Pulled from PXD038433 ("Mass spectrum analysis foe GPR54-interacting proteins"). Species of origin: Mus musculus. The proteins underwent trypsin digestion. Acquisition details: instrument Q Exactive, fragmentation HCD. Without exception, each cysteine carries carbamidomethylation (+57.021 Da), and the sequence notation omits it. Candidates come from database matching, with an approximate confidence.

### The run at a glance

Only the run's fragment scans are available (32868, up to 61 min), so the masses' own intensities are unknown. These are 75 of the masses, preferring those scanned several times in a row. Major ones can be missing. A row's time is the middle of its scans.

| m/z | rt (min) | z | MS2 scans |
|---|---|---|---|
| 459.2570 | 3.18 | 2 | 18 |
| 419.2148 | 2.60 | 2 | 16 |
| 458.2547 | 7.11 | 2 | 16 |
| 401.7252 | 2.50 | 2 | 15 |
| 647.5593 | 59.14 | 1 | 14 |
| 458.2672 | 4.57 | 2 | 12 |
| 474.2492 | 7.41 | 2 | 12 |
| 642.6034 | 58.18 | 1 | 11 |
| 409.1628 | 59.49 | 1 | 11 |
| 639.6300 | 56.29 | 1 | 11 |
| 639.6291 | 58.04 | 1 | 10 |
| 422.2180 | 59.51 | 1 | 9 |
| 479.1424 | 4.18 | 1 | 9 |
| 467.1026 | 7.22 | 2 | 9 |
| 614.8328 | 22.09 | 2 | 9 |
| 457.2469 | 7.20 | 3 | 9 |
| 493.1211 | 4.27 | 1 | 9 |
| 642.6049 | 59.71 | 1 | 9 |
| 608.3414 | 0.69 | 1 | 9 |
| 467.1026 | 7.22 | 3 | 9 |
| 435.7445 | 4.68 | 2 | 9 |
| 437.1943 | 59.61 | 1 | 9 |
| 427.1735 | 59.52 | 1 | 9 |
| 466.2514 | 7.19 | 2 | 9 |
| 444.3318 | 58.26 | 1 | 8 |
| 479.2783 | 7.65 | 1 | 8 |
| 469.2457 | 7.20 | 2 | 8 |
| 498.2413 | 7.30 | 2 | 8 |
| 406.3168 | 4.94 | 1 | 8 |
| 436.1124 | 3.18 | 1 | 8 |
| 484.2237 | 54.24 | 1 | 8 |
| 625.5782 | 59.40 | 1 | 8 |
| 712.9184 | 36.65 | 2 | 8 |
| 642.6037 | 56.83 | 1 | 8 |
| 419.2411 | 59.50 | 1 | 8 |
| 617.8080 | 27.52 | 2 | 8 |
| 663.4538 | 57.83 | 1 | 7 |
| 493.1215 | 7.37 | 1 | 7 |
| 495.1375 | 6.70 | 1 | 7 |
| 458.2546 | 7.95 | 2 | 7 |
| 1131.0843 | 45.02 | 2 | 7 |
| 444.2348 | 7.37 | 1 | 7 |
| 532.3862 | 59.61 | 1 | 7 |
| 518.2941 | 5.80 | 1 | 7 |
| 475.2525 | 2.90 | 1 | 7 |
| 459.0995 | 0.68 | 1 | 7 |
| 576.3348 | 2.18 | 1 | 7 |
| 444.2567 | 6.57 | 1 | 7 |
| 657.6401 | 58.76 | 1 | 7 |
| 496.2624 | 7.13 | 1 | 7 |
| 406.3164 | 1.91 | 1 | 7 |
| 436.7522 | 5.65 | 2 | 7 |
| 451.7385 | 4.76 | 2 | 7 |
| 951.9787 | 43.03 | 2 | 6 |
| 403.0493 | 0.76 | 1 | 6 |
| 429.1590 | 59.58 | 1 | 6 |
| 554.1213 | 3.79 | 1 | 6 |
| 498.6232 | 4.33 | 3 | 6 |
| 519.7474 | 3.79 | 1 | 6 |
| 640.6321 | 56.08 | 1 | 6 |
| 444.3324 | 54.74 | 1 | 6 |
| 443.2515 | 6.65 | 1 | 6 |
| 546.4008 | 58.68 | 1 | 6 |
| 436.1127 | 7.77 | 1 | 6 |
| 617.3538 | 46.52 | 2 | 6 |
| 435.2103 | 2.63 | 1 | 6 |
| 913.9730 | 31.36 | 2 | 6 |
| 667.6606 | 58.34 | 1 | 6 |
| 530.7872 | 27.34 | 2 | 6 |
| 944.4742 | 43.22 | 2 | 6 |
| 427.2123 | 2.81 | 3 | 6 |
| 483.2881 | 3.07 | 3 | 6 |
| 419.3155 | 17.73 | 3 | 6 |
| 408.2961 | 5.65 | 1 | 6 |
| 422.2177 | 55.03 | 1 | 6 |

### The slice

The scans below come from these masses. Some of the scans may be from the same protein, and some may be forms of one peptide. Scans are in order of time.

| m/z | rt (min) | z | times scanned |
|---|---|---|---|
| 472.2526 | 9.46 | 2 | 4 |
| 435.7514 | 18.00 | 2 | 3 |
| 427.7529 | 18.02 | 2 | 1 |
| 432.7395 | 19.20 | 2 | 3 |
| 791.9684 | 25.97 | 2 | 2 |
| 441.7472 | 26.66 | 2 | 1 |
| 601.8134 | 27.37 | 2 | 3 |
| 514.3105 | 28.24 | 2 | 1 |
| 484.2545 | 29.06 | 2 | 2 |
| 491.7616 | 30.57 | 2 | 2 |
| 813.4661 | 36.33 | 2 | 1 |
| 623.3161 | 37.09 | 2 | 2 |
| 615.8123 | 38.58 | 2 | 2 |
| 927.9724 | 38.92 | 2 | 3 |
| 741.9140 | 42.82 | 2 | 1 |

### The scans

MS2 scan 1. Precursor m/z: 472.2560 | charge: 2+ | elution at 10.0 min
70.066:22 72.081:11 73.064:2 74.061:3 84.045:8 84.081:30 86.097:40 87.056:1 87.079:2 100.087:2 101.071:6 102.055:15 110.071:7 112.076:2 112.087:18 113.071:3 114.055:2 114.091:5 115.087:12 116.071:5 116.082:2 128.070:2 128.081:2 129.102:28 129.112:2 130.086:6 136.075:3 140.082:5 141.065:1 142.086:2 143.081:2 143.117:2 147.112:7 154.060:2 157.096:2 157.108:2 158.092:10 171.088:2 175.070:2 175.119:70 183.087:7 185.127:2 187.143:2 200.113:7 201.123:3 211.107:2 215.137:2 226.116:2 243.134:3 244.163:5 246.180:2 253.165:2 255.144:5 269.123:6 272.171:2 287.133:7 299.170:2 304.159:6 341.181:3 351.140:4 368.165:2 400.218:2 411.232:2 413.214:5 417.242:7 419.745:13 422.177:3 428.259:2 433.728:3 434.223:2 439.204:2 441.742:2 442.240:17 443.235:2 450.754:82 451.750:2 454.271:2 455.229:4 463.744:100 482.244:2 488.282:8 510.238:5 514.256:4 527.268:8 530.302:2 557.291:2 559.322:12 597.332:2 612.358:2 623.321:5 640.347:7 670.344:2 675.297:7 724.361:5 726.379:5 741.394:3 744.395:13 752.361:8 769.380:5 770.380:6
Ranked matches:
  (carb)-RGQAALER (85%)
From: Large ribosomal subunit protein uL13 (Rpl13a, P19253)
Fragment ions:
  175.119 y1
  304.159 y2
  417.242 y3
  488.282 y4
  559.322 y5
  744.395 y7
  200.113 b1
  527.268 b5
  640.347 b6
  769.380 b7
  157.108 y1-H2O
  158.092 y1-NH3
  287.133 y2-NH3
  400.218 y3-NH3
  670.344 y6-NH3
  726.379 y7-H2O
  368.165 b3-NH3
  439.204 b4-NH3
  510.238 b5-NH3
  623.321 b6-NH3
  752.361 b7-NH3
  612.358 a6
  741.394 a7
  463.744 precursor-NH3(2+)
  115.087 internal AA-CO
  143.081 internal AA
  185.127 internal AL
  215.137 internal LE-CO
  243.134 internal LE
  84.045 Imm-E-H2O
  86.097 Imm-L/I
  101.071 Imm-Q
  102.055 Imm-E
  112.087 Imm-R-NH3
  129.112 Imm-R

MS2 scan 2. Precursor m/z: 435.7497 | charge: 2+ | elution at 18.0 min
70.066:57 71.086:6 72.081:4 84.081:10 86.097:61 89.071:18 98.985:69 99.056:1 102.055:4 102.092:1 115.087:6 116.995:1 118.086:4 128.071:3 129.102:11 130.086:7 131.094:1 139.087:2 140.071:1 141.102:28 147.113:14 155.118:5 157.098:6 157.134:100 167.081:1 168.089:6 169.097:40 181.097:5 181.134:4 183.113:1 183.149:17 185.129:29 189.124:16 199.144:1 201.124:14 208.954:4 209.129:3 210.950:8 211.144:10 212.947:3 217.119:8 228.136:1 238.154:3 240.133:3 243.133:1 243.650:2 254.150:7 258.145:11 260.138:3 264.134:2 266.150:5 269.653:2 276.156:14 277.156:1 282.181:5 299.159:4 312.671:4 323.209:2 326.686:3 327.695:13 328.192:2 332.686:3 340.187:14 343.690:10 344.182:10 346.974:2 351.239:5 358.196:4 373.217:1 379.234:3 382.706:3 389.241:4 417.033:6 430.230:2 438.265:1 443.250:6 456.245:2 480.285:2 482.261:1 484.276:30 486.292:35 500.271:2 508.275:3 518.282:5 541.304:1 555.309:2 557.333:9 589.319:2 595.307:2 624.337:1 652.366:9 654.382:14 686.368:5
Ranked matches: unknown

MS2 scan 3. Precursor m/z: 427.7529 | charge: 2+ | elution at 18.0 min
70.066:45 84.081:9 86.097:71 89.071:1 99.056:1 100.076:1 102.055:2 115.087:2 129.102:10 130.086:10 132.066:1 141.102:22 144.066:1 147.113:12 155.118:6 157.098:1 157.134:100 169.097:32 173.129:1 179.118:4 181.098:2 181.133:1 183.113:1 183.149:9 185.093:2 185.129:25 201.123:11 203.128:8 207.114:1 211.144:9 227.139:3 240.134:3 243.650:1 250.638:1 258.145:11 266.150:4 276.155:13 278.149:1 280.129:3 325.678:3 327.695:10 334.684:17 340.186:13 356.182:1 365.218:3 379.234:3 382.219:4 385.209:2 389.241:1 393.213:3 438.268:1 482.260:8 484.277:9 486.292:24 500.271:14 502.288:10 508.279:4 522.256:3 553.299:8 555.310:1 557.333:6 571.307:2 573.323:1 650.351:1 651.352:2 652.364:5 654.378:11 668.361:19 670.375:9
Ranked matches:
  ALPSPIEK (99%)
From: MAb 44B1 heavy chain (HC, A0A0E4B366)
Fragment ions:
  147.113 y1
  276.155 y2
  389.241 y3
  486.292 y4
  243.650 y4(2+)
  573.323 y5
  670.375 y6
  185.129 b2
  129.102 y1-H2O
  130.086 y1-NH3
  258.145 y2-H2O
  555.310 y5-H2O
  652.364 y6-H2O
  157.134 a2
  157.098 internal PS-CO
  183.149 internal LP-CO
  185.093 internal PS
  211.144 internal LP
  340.186 internal PIE
  70.066 Imm-P
  84.081 Imm-K-NH3
  86.097 Imm-L/I
  102.055 Imm-E

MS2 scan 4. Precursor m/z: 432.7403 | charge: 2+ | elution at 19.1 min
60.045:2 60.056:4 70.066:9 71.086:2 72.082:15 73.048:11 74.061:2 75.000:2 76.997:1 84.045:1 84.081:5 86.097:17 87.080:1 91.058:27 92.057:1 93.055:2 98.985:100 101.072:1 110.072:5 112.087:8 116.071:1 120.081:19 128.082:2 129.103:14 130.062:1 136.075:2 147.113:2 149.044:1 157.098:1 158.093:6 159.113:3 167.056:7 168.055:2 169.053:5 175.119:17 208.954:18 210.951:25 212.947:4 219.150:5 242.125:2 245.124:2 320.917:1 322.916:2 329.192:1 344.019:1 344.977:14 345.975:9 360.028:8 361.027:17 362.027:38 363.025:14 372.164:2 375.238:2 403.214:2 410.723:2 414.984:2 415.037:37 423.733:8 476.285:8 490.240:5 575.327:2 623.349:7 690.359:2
Ranked matches:
  (fo)-GRFTISR (40%)
From: MAb 44B1 heavy chain (HC, A0A0E4B366), if the peptide is right
Fragment ions:
  175.119 y1
  375.238 y3
  476.285 y4
  623.349 y5
  242.125 b2
  490.240 b4
  690.359 b6
  158.093 y1-NH3
  245.124 y2-NH3
  372.164 b3-NH3
  423.733 precursor-H2O(2+)
  60.045 Imm-S
  74.061 Imm-T
  86.097 Imm-L/I
  112.087 Imm-R-NH3
  120.081 Imm-F

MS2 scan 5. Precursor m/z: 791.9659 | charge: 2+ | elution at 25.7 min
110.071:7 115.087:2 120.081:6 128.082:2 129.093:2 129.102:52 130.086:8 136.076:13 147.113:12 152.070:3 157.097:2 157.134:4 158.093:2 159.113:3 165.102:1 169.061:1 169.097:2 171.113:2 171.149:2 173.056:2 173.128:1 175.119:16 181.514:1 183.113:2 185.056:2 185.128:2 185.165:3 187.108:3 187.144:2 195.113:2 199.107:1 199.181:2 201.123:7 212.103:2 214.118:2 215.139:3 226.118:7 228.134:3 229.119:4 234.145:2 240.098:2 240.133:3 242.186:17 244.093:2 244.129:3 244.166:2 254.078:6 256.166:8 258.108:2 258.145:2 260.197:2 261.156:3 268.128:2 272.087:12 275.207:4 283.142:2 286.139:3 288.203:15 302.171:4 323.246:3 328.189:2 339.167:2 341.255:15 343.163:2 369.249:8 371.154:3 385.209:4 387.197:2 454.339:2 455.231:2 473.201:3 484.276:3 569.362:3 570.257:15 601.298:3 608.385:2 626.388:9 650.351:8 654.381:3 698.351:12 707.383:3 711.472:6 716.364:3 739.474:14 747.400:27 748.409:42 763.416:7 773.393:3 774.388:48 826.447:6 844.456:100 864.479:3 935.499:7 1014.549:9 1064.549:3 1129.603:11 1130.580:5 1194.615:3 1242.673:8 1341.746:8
Ranked matches:
  LKVLDGIPPPYDKK (99%)
From: Large ribosomal subunit protein uL13 (Rpl13a, P19253)
Fragment ions:
  147.113 y1
  275.207 y2
  650.351 y5
  747.400 y6
  844.456 y7
  1242.673 y11
  1341.746 y12
  242.186 b2
  341.255 b3
  454.339 b4
  569.362 b5
  626.388 b6
  739.474 b7
  129.102 y1-H2O
  130.086 y1-NH3
  826.447 y7-H2O
  323.246 b3-H2O
  711.472 a7
  286.139 internal LDG
  328.189 internal VLD
  385.209 internal VLDG
  455.231 internal PPPY
  473.201 internal PPYD
  570.257 internal PPPYD
  601.298 internal PPYDK
  698.351 internal PPPYDK
  136.076 Imm-Y

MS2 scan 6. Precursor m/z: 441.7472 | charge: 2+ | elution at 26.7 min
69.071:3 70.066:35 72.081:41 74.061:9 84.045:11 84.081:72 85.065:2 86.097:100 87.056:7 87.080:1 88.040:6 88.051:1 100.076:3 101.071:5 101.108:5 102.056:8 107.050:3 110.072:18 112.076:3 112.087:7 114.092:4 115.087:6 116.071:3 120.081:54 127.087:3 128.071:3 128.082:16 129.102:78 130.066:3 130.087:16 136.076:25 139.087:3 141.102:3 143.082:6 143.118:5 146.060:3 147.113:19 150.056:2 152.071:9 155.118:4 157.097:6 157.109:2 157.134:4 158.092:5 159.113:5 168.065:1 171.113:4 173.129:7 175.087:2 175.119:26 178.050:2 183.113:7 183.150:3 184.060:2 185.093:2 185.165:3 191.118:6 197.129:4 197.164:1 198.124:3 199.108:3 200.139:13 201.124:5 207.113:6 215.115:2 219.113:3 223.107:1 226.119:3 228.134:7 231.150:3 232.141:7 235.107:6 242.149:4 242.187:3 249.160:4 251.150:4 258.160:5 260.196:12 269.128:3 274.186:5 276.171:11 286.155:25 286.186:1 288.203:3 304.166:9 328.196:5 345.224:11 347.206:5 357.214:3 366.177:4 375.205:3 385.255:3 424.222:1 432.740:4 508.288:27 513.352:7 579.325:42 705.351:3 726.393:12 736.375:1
Ranked matches:
  (fo)-KFAYLGR (45%)
  K(fo)FAYLGR (35%)
From: Large ribosomal subunit protein uL13 (Rpl13a, P19253), if the peptide is right
Fragment ions for the first candidate:
  175.119 y1
  232.141 y2
  345.224 y3
  508.288 y4
  579.325 y5
  726.393 y6
  157.097 b1
  304.166 b2
  375.205 b3
  157.109 y1-H2O
  158.092 y1-NH3
  215.115 y2-NH3
  328.196 y3-NH3
  286.155 b2-H2O
  129.102 a1
  276.171 a2
  347.206 a3
  432.740 precursor-H2O(2+)
  143.118 internal LG-CO
  171.113 internal LG
  191.118 internal FA-CO
  207.113 internal AY-CO
  219.113 internal FA
  235.107 internal AY
  84.081 Imm-K-NH3
  86.097 Imm-L/I
  101.108 Imm-K
  112.087 Imm-R-NH3
  120.081 Imm-F
  136.076 Imm-Y

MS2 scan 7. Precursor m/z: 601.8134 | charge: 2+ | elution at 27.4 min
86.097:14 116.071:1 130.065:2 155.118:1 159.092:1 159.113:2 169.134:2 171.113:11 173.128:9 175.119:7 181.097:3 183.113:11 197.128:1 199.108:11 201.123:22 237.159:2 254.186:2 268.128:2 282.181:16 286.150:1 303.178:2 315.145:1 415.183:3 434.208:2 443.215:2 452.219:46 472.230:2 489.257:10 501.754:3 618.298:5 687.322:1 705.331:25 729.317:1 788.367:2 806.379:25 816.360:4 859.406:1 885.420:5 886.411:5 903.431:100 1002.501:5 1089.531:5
Ranked matches:
  LSVPTSEWQR (99%)
Fragment ions:
  175.119 y1
  303.178 y2
  489.257 y3
  618.298 y4
  705.331 y5
  806.379 y6
  903.431 y7
  452.219 y7(2+)
  1002.501 y8
  501.754 y8(2+)
  1089.531 y9
  201.123 b2
  286.150 y2-NH3
  472.230 y3-NH3
  687.322 y5-H2O
  788.367 y6-H2O
  885.420 y7-H2O
  886.411 y7-NH3
  443.215 y7-H2O(2+)
  183.113 b2-H2O
  282.181 b3-H2O
  173.128 a2
  169.134 internal VP-CO
  171.113 internal PT-CO
  181.097 internal PT-H2O
  197.128 internal VP
  199.108 internal PT
  315.145 internal WQ
  415.183 internal PTSE
  729.317 internal PTSEWQ
  86.097 Imm-L/I
  159.092 Imm-W

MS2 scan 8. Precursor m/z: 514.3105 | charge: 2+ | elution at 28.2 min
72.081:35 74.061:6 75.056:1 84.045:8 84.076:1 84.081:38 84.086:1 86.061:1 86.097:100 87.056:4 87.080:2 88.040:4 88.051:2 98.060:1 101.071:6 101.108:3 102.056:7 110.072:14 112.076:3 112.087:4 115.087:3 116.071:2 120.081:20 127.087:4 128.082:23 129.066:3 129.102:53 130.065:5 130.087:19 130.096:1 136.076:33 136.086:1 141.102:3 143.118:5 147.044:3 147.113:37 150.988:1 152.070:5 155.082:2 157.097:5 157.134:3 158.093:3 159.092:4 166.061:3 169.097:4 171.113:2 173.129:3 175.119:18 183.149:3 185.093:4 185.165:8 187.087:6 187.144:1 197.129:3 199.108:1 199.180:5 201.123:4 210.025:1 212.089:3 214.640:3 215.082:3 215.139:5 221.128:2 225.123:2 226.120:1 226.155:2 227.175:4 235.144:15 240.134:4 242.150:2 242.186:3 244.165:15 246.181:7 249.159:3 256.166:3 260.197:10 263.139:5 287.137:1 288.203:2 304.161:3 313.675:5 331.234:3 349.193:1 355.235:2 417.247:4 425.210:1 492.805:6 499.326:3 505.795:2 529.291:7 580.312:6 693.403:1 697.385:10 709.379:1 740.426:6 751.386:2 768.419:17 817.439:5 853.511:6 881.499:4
Ranked matches:
  (carb)-RMVVPAALK (55%)
From: Large ribosomal subunit protein uL13 (Rpl13a, P19253), if the peptide is right
Fragment ions:
  147.113 y1
  260.197 y2
  331.234 y3
  499.326 y5
  529.291 b4
  313.675 b5(2+)
  697.385 b6
  349.193 b6(2+)
  768.419 b7
  881.499 b8
  129.102 y1-H2O
  130.087 y1-NH3
  242.186 y2-H2O
  751.386 b7-NH3
  740.426 a7
  853.511 a8
  505.795 precursor-NH3(2+)
  240.134 internal PAA
  256.166 internal AAL
  72.081 Imm-V
  84.081 Imm-K-NH3
  86.097 Imm-L/I
  101.108 Imm-K
  112.087 Imm-R-NH3

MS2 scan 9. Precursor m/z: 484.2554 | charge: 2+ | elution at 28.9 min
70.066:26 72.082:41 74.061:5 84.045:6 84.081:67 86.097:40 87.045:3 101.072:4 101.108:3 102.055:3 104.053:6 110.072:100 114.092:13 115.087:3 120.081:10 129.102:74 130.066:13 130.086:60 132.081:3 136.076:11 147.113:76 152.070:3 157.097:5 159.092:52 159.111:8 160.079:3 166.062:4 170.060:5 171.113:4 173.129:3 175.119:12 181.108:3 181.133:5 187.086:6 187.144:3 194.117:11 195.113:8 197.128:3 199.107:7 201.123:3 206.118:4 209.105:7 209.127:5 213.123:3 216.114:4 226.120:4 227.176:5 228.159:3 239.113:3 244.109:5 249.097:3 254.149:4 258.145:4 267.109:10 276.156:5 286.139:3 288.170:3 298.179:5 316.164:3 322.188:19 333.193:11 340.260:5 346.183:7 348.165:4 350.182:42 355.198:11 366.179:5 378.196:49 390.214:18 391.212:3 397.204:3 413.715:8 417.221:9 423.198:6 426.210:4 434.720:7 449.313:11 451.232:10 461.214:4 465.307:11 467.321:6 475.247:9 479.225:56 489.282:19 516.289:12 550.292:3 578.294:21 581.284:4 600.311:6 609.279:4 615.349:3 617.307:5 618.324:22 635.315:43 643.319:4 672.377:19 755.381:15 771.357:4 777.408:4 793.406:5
Ranked matches:
  (fo)-LAHEVGWK (90%)
From: Large ribosomal subunit protein uL13 (Rpl13a, P19253)
Fragment ions:
  147.113 y1
  333.193 y2
  390.214 y3
  489.282 y4
  618.324 y5
  755.381 y6
  378.196 y6(2+)
  413.715 y7(2+)
  213.123 b2
  350.182 b3
  479.225 b4
  578.294 b5
  635.315 b6
  129.102 y1-H2O
  130.086 y1-NH3
  316.164 y2-NH3
  600.311 y5-H2O
  195.113 b2-H2O
  461.214 b4-H2O
  617.307 b6-H2O
  114.092 a1
  322.188 a3
  451.232 a4
  475.247 precursor-H2O(2+)
  157.097 internal VG
  181.108 internal AH-CO
  209.105 internal AH
  216.114 internal GW-CO
  239.113 internal HE-CO
  244.109 internal GW
  249.097 internal HE-H2O
  267.109 internal HE
  286.139 internal EVG
  348.165 internal HEV-H2O
  366.179 internal HEV
  423.198 internal HEVG
  72.082 Imm-V
  84.045 Imm-E-H2O
  84.081 Imm-K-NH3
  86.097 Imm-L/I
  101.108 Imm-K
  102.055 Imm-E
  110.072 Imm-H
  159.092 Imm-W

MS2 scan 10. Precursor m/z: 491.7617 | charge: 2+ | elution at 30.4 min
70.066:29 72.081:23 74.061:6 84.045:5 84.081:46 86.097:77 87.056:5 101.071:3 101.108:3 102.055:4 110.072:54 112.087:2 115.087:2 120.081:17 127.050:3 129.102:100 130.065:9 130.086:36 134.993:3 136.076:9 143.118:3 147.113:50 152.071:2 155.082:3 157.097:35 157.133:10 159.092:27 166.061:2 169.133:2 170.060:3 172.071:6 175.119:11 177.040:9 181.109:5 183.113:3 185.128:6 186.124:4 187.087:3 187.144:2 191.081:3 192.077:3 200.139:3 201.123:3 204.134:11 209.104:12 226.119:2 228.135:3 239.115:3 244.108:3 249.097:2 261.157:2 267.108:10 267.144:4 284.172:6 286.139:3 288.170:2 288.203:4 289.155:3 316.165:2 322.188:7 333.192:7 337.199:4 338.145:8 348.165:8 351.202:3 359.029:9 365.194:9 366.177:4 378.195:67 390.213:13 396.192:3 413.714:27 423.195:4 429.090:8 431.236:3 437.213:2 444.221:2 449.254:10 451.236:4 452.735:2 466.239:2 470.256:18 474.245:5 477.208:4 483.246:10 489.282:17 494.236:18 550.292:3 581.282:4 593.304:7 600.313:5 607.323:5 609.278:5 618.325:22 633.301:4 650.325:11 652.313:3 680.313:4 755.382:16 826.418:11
Relative to scan 9, the neutral mass is about 15.01 Da heavier. Shared peaks include scan 9's y1, y2, y3, y4, y5, y6, y6(2+) and y7(2+). Moved by the same mass: that scan's b2 to 228.135, b3 to 365.194, b4 to 494.236, b5 to 593.304, b6 to 650.325.
Ranked matches:
  (carb)-LAHEVGWK (90%)
From: Large ribosomal subunit protein uL13 (Rpl13a, P19253)
Fragment ions:
  147.113 y1
  333.192 y2
  390.213 y3
  489.282 y4
  618.325 y5
  755.382 y6
  378.195 y6(2+)
  826.418 y7
  413.714 y7(2+)
  157.097 b1
  228.135 b2
  365.194 b3
  494.236 b4
  593.304 b5
  650.325 b6
  130.086 y1-NH3
  316.165 y2-NH3
  600.313 y5-H2O
  129.102 a1
  200.139 a2
  337.199 a3
  466.239 a4
  483.246 precursor-NH3(2+)
  181.109 internal AH-CO
  209.104 internal AH
  239.115 internal HE-CO
  244.108 internal GW
  249.097 internal HE-H2O
  267.108 internal HE
  286.139 internal EVG
  338.145 internal AHE
  348.165 internal HEV-H2O
  366.177 internal HEV
  437.213 internal AHEV
  72.081 Imm-V
  84.045 Imm-E-H2O
  84.081 Imm-K-NH3
  86.097 Imm-L/I
  101.108 Imm-K
  102.055 Imm-E
  110.072 Imm-H
  159.092 Imm-W

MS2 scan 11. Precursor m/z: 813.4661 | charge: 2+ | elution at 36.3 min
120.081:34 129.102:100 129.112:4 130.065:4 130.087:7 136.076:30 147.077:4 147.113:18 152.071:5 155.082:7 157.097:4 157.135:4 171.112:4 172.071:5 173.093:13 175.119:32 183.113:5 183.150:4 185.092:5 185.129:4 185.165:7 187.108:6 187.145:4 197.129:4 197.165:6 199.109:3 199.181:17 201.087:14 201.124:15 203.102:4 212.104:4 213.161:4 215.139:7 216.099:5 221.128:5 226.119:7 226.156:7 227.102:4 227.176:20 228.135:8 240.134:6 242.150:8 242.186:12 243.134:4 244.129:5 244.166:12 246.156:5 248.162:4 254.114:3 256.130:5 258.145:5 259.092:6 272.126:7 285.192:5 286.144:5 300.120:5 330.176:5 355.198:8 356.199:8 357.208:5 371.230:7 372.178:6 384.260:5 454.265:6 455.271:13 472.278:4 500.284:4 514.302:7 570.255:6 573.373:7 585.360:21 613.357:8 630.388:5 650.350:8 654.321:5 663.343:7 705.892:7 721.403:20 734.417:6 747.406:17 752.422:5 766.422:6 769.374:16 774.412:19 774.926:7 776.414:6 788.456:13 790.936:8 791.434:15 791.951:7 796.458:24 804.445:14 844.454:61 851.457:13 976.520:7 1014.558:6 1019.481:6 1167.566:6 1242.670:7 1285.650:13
Against scan 5, the neutral mass is about 43.00 Da heavier. Shared peaks include scan 5's y1, y5, y6, y7 and y11. Moved by the same mass: scan 5's b2 to 285.192, b3 to 384.260.
Ranked matches:
  (carb)-LKVLDGIPPPYDKK (80%)
  LK(carb)VLDGIPPPYDKK (5%)
From: Large ribosomal subunit protein uL13 (Rpl13a, P19253)
Fragment ions for the first candidate:
  147.113 y1
  650.350 y5
  747.406 y6
  844.454 y7
  1014.558 y9
  1242.670 y11
  157.097 b1
  285.192 b2
  384.260 b3
  130.087 y1-NH3
  129.102 a1
  570.255 internal PPPYD
  136.076 Imm-Y

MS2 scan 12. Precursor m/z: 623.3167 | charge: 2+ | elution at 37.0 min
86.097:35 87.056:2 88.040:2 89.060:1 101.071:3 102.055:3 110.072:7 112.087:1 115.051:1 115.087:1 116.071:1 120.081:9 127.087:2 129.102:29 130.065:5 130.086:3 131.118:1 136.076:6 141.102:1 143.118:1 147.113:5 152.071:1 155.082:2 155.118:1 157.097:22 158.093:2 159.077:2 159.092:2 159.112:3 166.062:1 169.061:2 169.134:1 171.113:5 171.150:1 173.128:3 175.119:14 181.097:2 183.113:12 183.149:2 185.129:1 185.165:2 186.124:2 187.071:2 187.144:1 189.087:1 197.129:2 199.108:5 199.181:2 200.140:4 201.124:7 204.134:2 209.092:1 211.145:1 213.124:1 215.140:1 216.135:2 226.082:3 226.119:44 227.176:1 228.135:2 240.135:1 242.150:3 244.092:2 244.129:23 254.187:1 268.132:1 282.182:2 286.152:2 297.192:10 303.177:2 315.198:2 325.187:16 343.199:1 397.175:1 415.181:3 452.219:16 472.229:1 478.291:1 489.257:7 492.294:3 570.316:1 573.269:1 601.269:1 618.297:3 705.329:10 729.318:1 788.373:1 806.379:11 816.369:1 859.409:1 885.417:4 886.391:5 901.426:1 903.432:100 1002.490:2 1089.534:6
Against scan 7, the neutral mass is about 43.01 Da heavier. Recurring here: scan 7's y2, y3, y4, y5, y6, y7, y7(2+) and y9. Moved by the same mass: scan 7's b2 to 244.129.
Ranked matches:
  (carb)-LSVPTSEWQR (85%)
Fragment ions:
  175.119 y1
  303.177 y2
  489.257 y3
  618.297 y4
  705.329 y5
  806.379 y6
  903.432 y7
  452.219 y7(2+)
  1089.534 y9
  157.097 b1
  244.129 b2
  343.199 b3
  158.093 y1-NH3
  286.152 y2-NH3
  472.229 y3-NH3
  601.269 y4-NH3
  788.373 y6-H2O
  885.417 y7-H2O
  226.119 b2-H2O
  325.187 b3-H2O
  129.102 a1
  216.135 a2
  169.134 internal VP-CO
  171.113 internal PT-CO
  181.097 internal PT-H2O
  189.087 internal TS
  197.129 internal VP
  199.108 internal PT
  415.181 internal PTSE
  729.318 internal PTSEWQ
  86.097 Imm-L/I
  101.071 Imm-Q
  102.055 Imm-E
  112.087 Imm-R-NH3
  159.092 Imm-W

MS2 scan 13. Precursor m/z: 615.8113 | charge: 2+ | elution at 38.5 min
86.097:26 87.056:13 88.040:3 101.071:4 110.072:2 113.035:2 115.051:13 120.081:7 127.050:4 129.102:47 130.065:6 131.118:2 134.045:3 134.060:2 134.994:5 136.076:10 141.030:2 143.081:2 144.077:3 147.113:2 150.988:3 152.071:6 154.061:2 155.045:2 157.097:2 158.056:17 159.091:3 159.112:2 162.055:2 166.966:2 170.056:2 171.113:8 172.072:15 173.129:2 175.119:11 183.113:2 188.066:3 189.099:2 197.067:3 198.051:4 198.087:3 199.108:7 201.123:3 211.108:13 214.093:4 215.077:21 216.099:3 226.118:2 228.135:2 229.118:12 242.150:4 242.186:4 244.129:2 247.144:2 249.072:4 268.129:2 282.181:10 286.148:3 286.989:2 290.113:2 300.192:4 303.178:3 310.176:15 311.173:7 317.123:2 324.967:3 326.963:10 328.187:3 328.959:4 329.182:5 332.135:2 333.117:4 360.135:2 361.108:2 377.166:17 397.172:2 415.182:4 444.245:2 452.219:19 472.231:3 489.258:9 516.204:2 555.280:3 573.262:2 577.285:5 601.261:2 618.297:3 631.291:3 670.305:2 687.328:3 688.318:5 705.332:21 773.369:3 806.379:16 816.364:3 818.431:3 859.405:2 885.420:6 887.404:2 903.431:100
Against scan 7, this peptide measures about 28.00 Da heavier. Recurring here: that scan's y1, y2, y3, y4, y5, y6, y7 and y7(2+). Moved by the same mass: scan 7's b2 to 229.118.
Ranked matches:
  (fo)-LSVPTSEWQR (85%)
Fragment ions:
  175.119 y1
  303.178 y2
  489.258 y3
  618.297 y4
  705.332 y5
  806.379 y6
  903.431 y7
  452.219 y7(2+)
  229.118 b2
  328.187 b3
  286.148 y2-NH3
  472.231 y3-NH3
  687.328 y5-H2O
  885.420 y7-H2O
  211.108 b2-H2O
  310.176 b3-H2O
  201.123 a2
  300.192 a3
  171.113 internal PT-CO
  199.108 internal PT
  415.182 internal PTSE
  601.261 internal PTSEW
  86.097 Imm-L/I
  101.071 Imm-Q
  159.091 Imm-W

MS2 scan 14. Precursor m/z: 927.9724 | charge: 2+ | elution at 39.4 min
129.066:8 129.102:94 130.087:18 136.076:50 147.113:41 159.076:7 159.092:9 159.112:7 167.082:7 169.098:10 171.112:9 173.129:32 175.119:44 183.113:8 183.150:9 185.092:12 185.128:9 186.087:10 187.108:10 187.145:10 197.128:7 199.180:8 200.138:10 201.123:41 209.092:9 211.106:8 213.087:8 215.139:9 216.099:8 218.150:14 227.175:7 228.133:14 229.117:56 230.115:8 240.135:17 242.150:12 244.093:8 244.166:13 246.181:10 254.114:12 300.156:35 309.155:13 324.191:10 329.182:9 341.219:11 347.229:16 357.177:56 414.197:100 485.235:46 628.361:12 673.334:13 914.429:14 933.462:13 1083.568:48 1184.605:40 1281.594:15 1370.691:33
Ranked matches:
  (fo)-TVAGGAWTYNTTSAVTVK (90%)
From: Large ribosomal subunit protein eL43 (Rpl37a, P61514)
Fragment ions:
  147.113 y1
  246.181 y2
  347.229 y3
  1083.568 y10
  1184.605 y11
  1370.691 y12
  229.117 b2
  300.156 b3
  357.177 b4
  414.197 b5
  485.235 b6
  129.102 y1-H2O
  130.087 y1-NH3
  211.106 b2-H2O
  201.123 a2
  329.182 a4
  129.066 internal AG
  159.076 internal SA
  171.112 internal VA
  186.087 internal AGG
  216.099 internal NT
  228.133 internal VAG
  136.076 Imm-Y
  159.092 Imm-W

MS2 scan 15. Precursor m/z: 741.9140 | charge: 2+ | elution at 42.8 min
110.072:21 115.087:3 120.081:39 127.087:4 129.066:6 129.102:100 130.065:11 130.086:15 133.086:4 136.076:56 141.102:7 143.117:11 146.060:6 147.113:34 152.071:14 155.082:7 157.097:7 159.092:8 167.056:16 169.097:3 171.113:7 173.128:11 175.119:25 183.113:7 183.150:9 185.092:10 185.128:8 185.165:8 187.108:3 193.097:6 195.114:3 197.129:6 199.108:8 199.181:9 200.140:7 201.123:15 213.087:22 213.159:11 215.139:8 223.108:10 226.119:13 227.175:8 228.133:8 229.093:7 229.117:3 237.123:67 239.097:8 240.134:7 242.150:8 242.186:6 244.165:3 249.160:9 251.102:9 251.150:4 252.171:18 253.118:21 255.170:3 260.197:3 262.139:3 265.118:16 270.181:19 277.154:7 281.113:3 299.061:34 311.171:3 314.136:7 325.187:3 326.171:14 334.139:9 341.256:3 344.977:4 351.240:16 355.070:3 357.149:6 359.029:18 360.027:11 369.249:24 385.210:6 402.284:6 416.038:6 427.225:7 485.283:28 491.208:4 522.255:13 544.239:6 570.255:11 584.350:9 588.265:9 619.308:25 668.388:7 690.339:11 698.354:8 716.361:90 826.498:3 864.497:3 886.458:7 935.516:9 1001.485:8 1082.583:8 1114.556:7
Ranked matches:
  (fo)-LKVLDGIPPPYDK (70%)
  LK(fo)VLDGIPPPYDK (15%)
From: Large ribosomal subunit protein uL13 (Rpl13a, P19253)
Fragment ions for the first candidate:
  147.113 y1
  262.139 y2
  522.255 y4
  619.308 y5
  716.361 y6
  886.458 y8
  1001.485 y9
  270.181 b2
  369.249 b3
  129.102 y1-H2O
  130.086 y1-NH3
  698.354 y6-H2O
  252.171 b2-H2O
  351.240 b3-H2O
  242.186 a2
  341.256 a3
  385.210 internal VLDG
  570.255 internal PPPYD
  136.076 Imm-Y

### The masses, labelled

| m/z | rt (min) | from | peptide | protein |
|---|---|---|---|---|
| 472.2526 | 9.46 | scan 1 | (carb)-RGQAALER | Rpl13a |
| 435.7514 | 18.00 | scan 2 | no label | - |
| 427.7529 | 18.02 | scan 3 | ALPSPIEK | MAb 44B1 heavy chain (A0A0E4B366) |
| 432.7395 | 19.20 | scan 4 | (fo)-GRFTISR (only a guess) | MAb 44B1 heavy chain (A0A0E4B366), if the peptide is right |
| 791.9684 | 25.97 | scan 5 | LKVLDGIPPPYDKK | Rpl13a |
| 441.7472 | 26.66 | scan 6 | (fo)-KFAYLGR (only a guess) | Rpl13a, if the peptide is right |
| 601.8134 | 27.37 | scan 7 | LSVPTSEWQR | - |
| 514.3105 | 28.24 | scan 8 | (carb)-RMVVPAALK (uncertain) | Rpl13a, if the peptide is right |
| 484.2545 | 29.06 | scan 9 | (fo)-LAHEVGWK | Rpl13a |
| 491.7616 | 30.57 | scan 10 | (carb)-LAHEVGWK | Rpl13a |
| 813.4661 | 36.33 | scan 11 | (carb)-LKVLDGIPPPYDKK (site uncertain) | Rpl13a |
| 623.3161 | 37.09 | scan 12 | (carb)-LSVPTSEWQR | - |
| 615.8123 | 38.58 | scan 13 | (fo)-LSVPTSEWQR | - |
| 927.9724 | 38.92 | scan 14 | (fo)-TVAGGAWTYNTTSAVTVK | Rpl37a |
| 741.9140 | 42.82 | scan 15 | (fo)-LKVLDGIPPPYDK (site uncertain) | Rpl13a |

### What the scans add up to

- Scans 1, 5, 9, 10, 11 and 15: 4 peptides of Large ribosomal subunit protein uL13 (Rpl13a, P19253). These scans cover residues 94-115 and 141-148 of its 203 residues. Scans 6 and 8 may belong here too.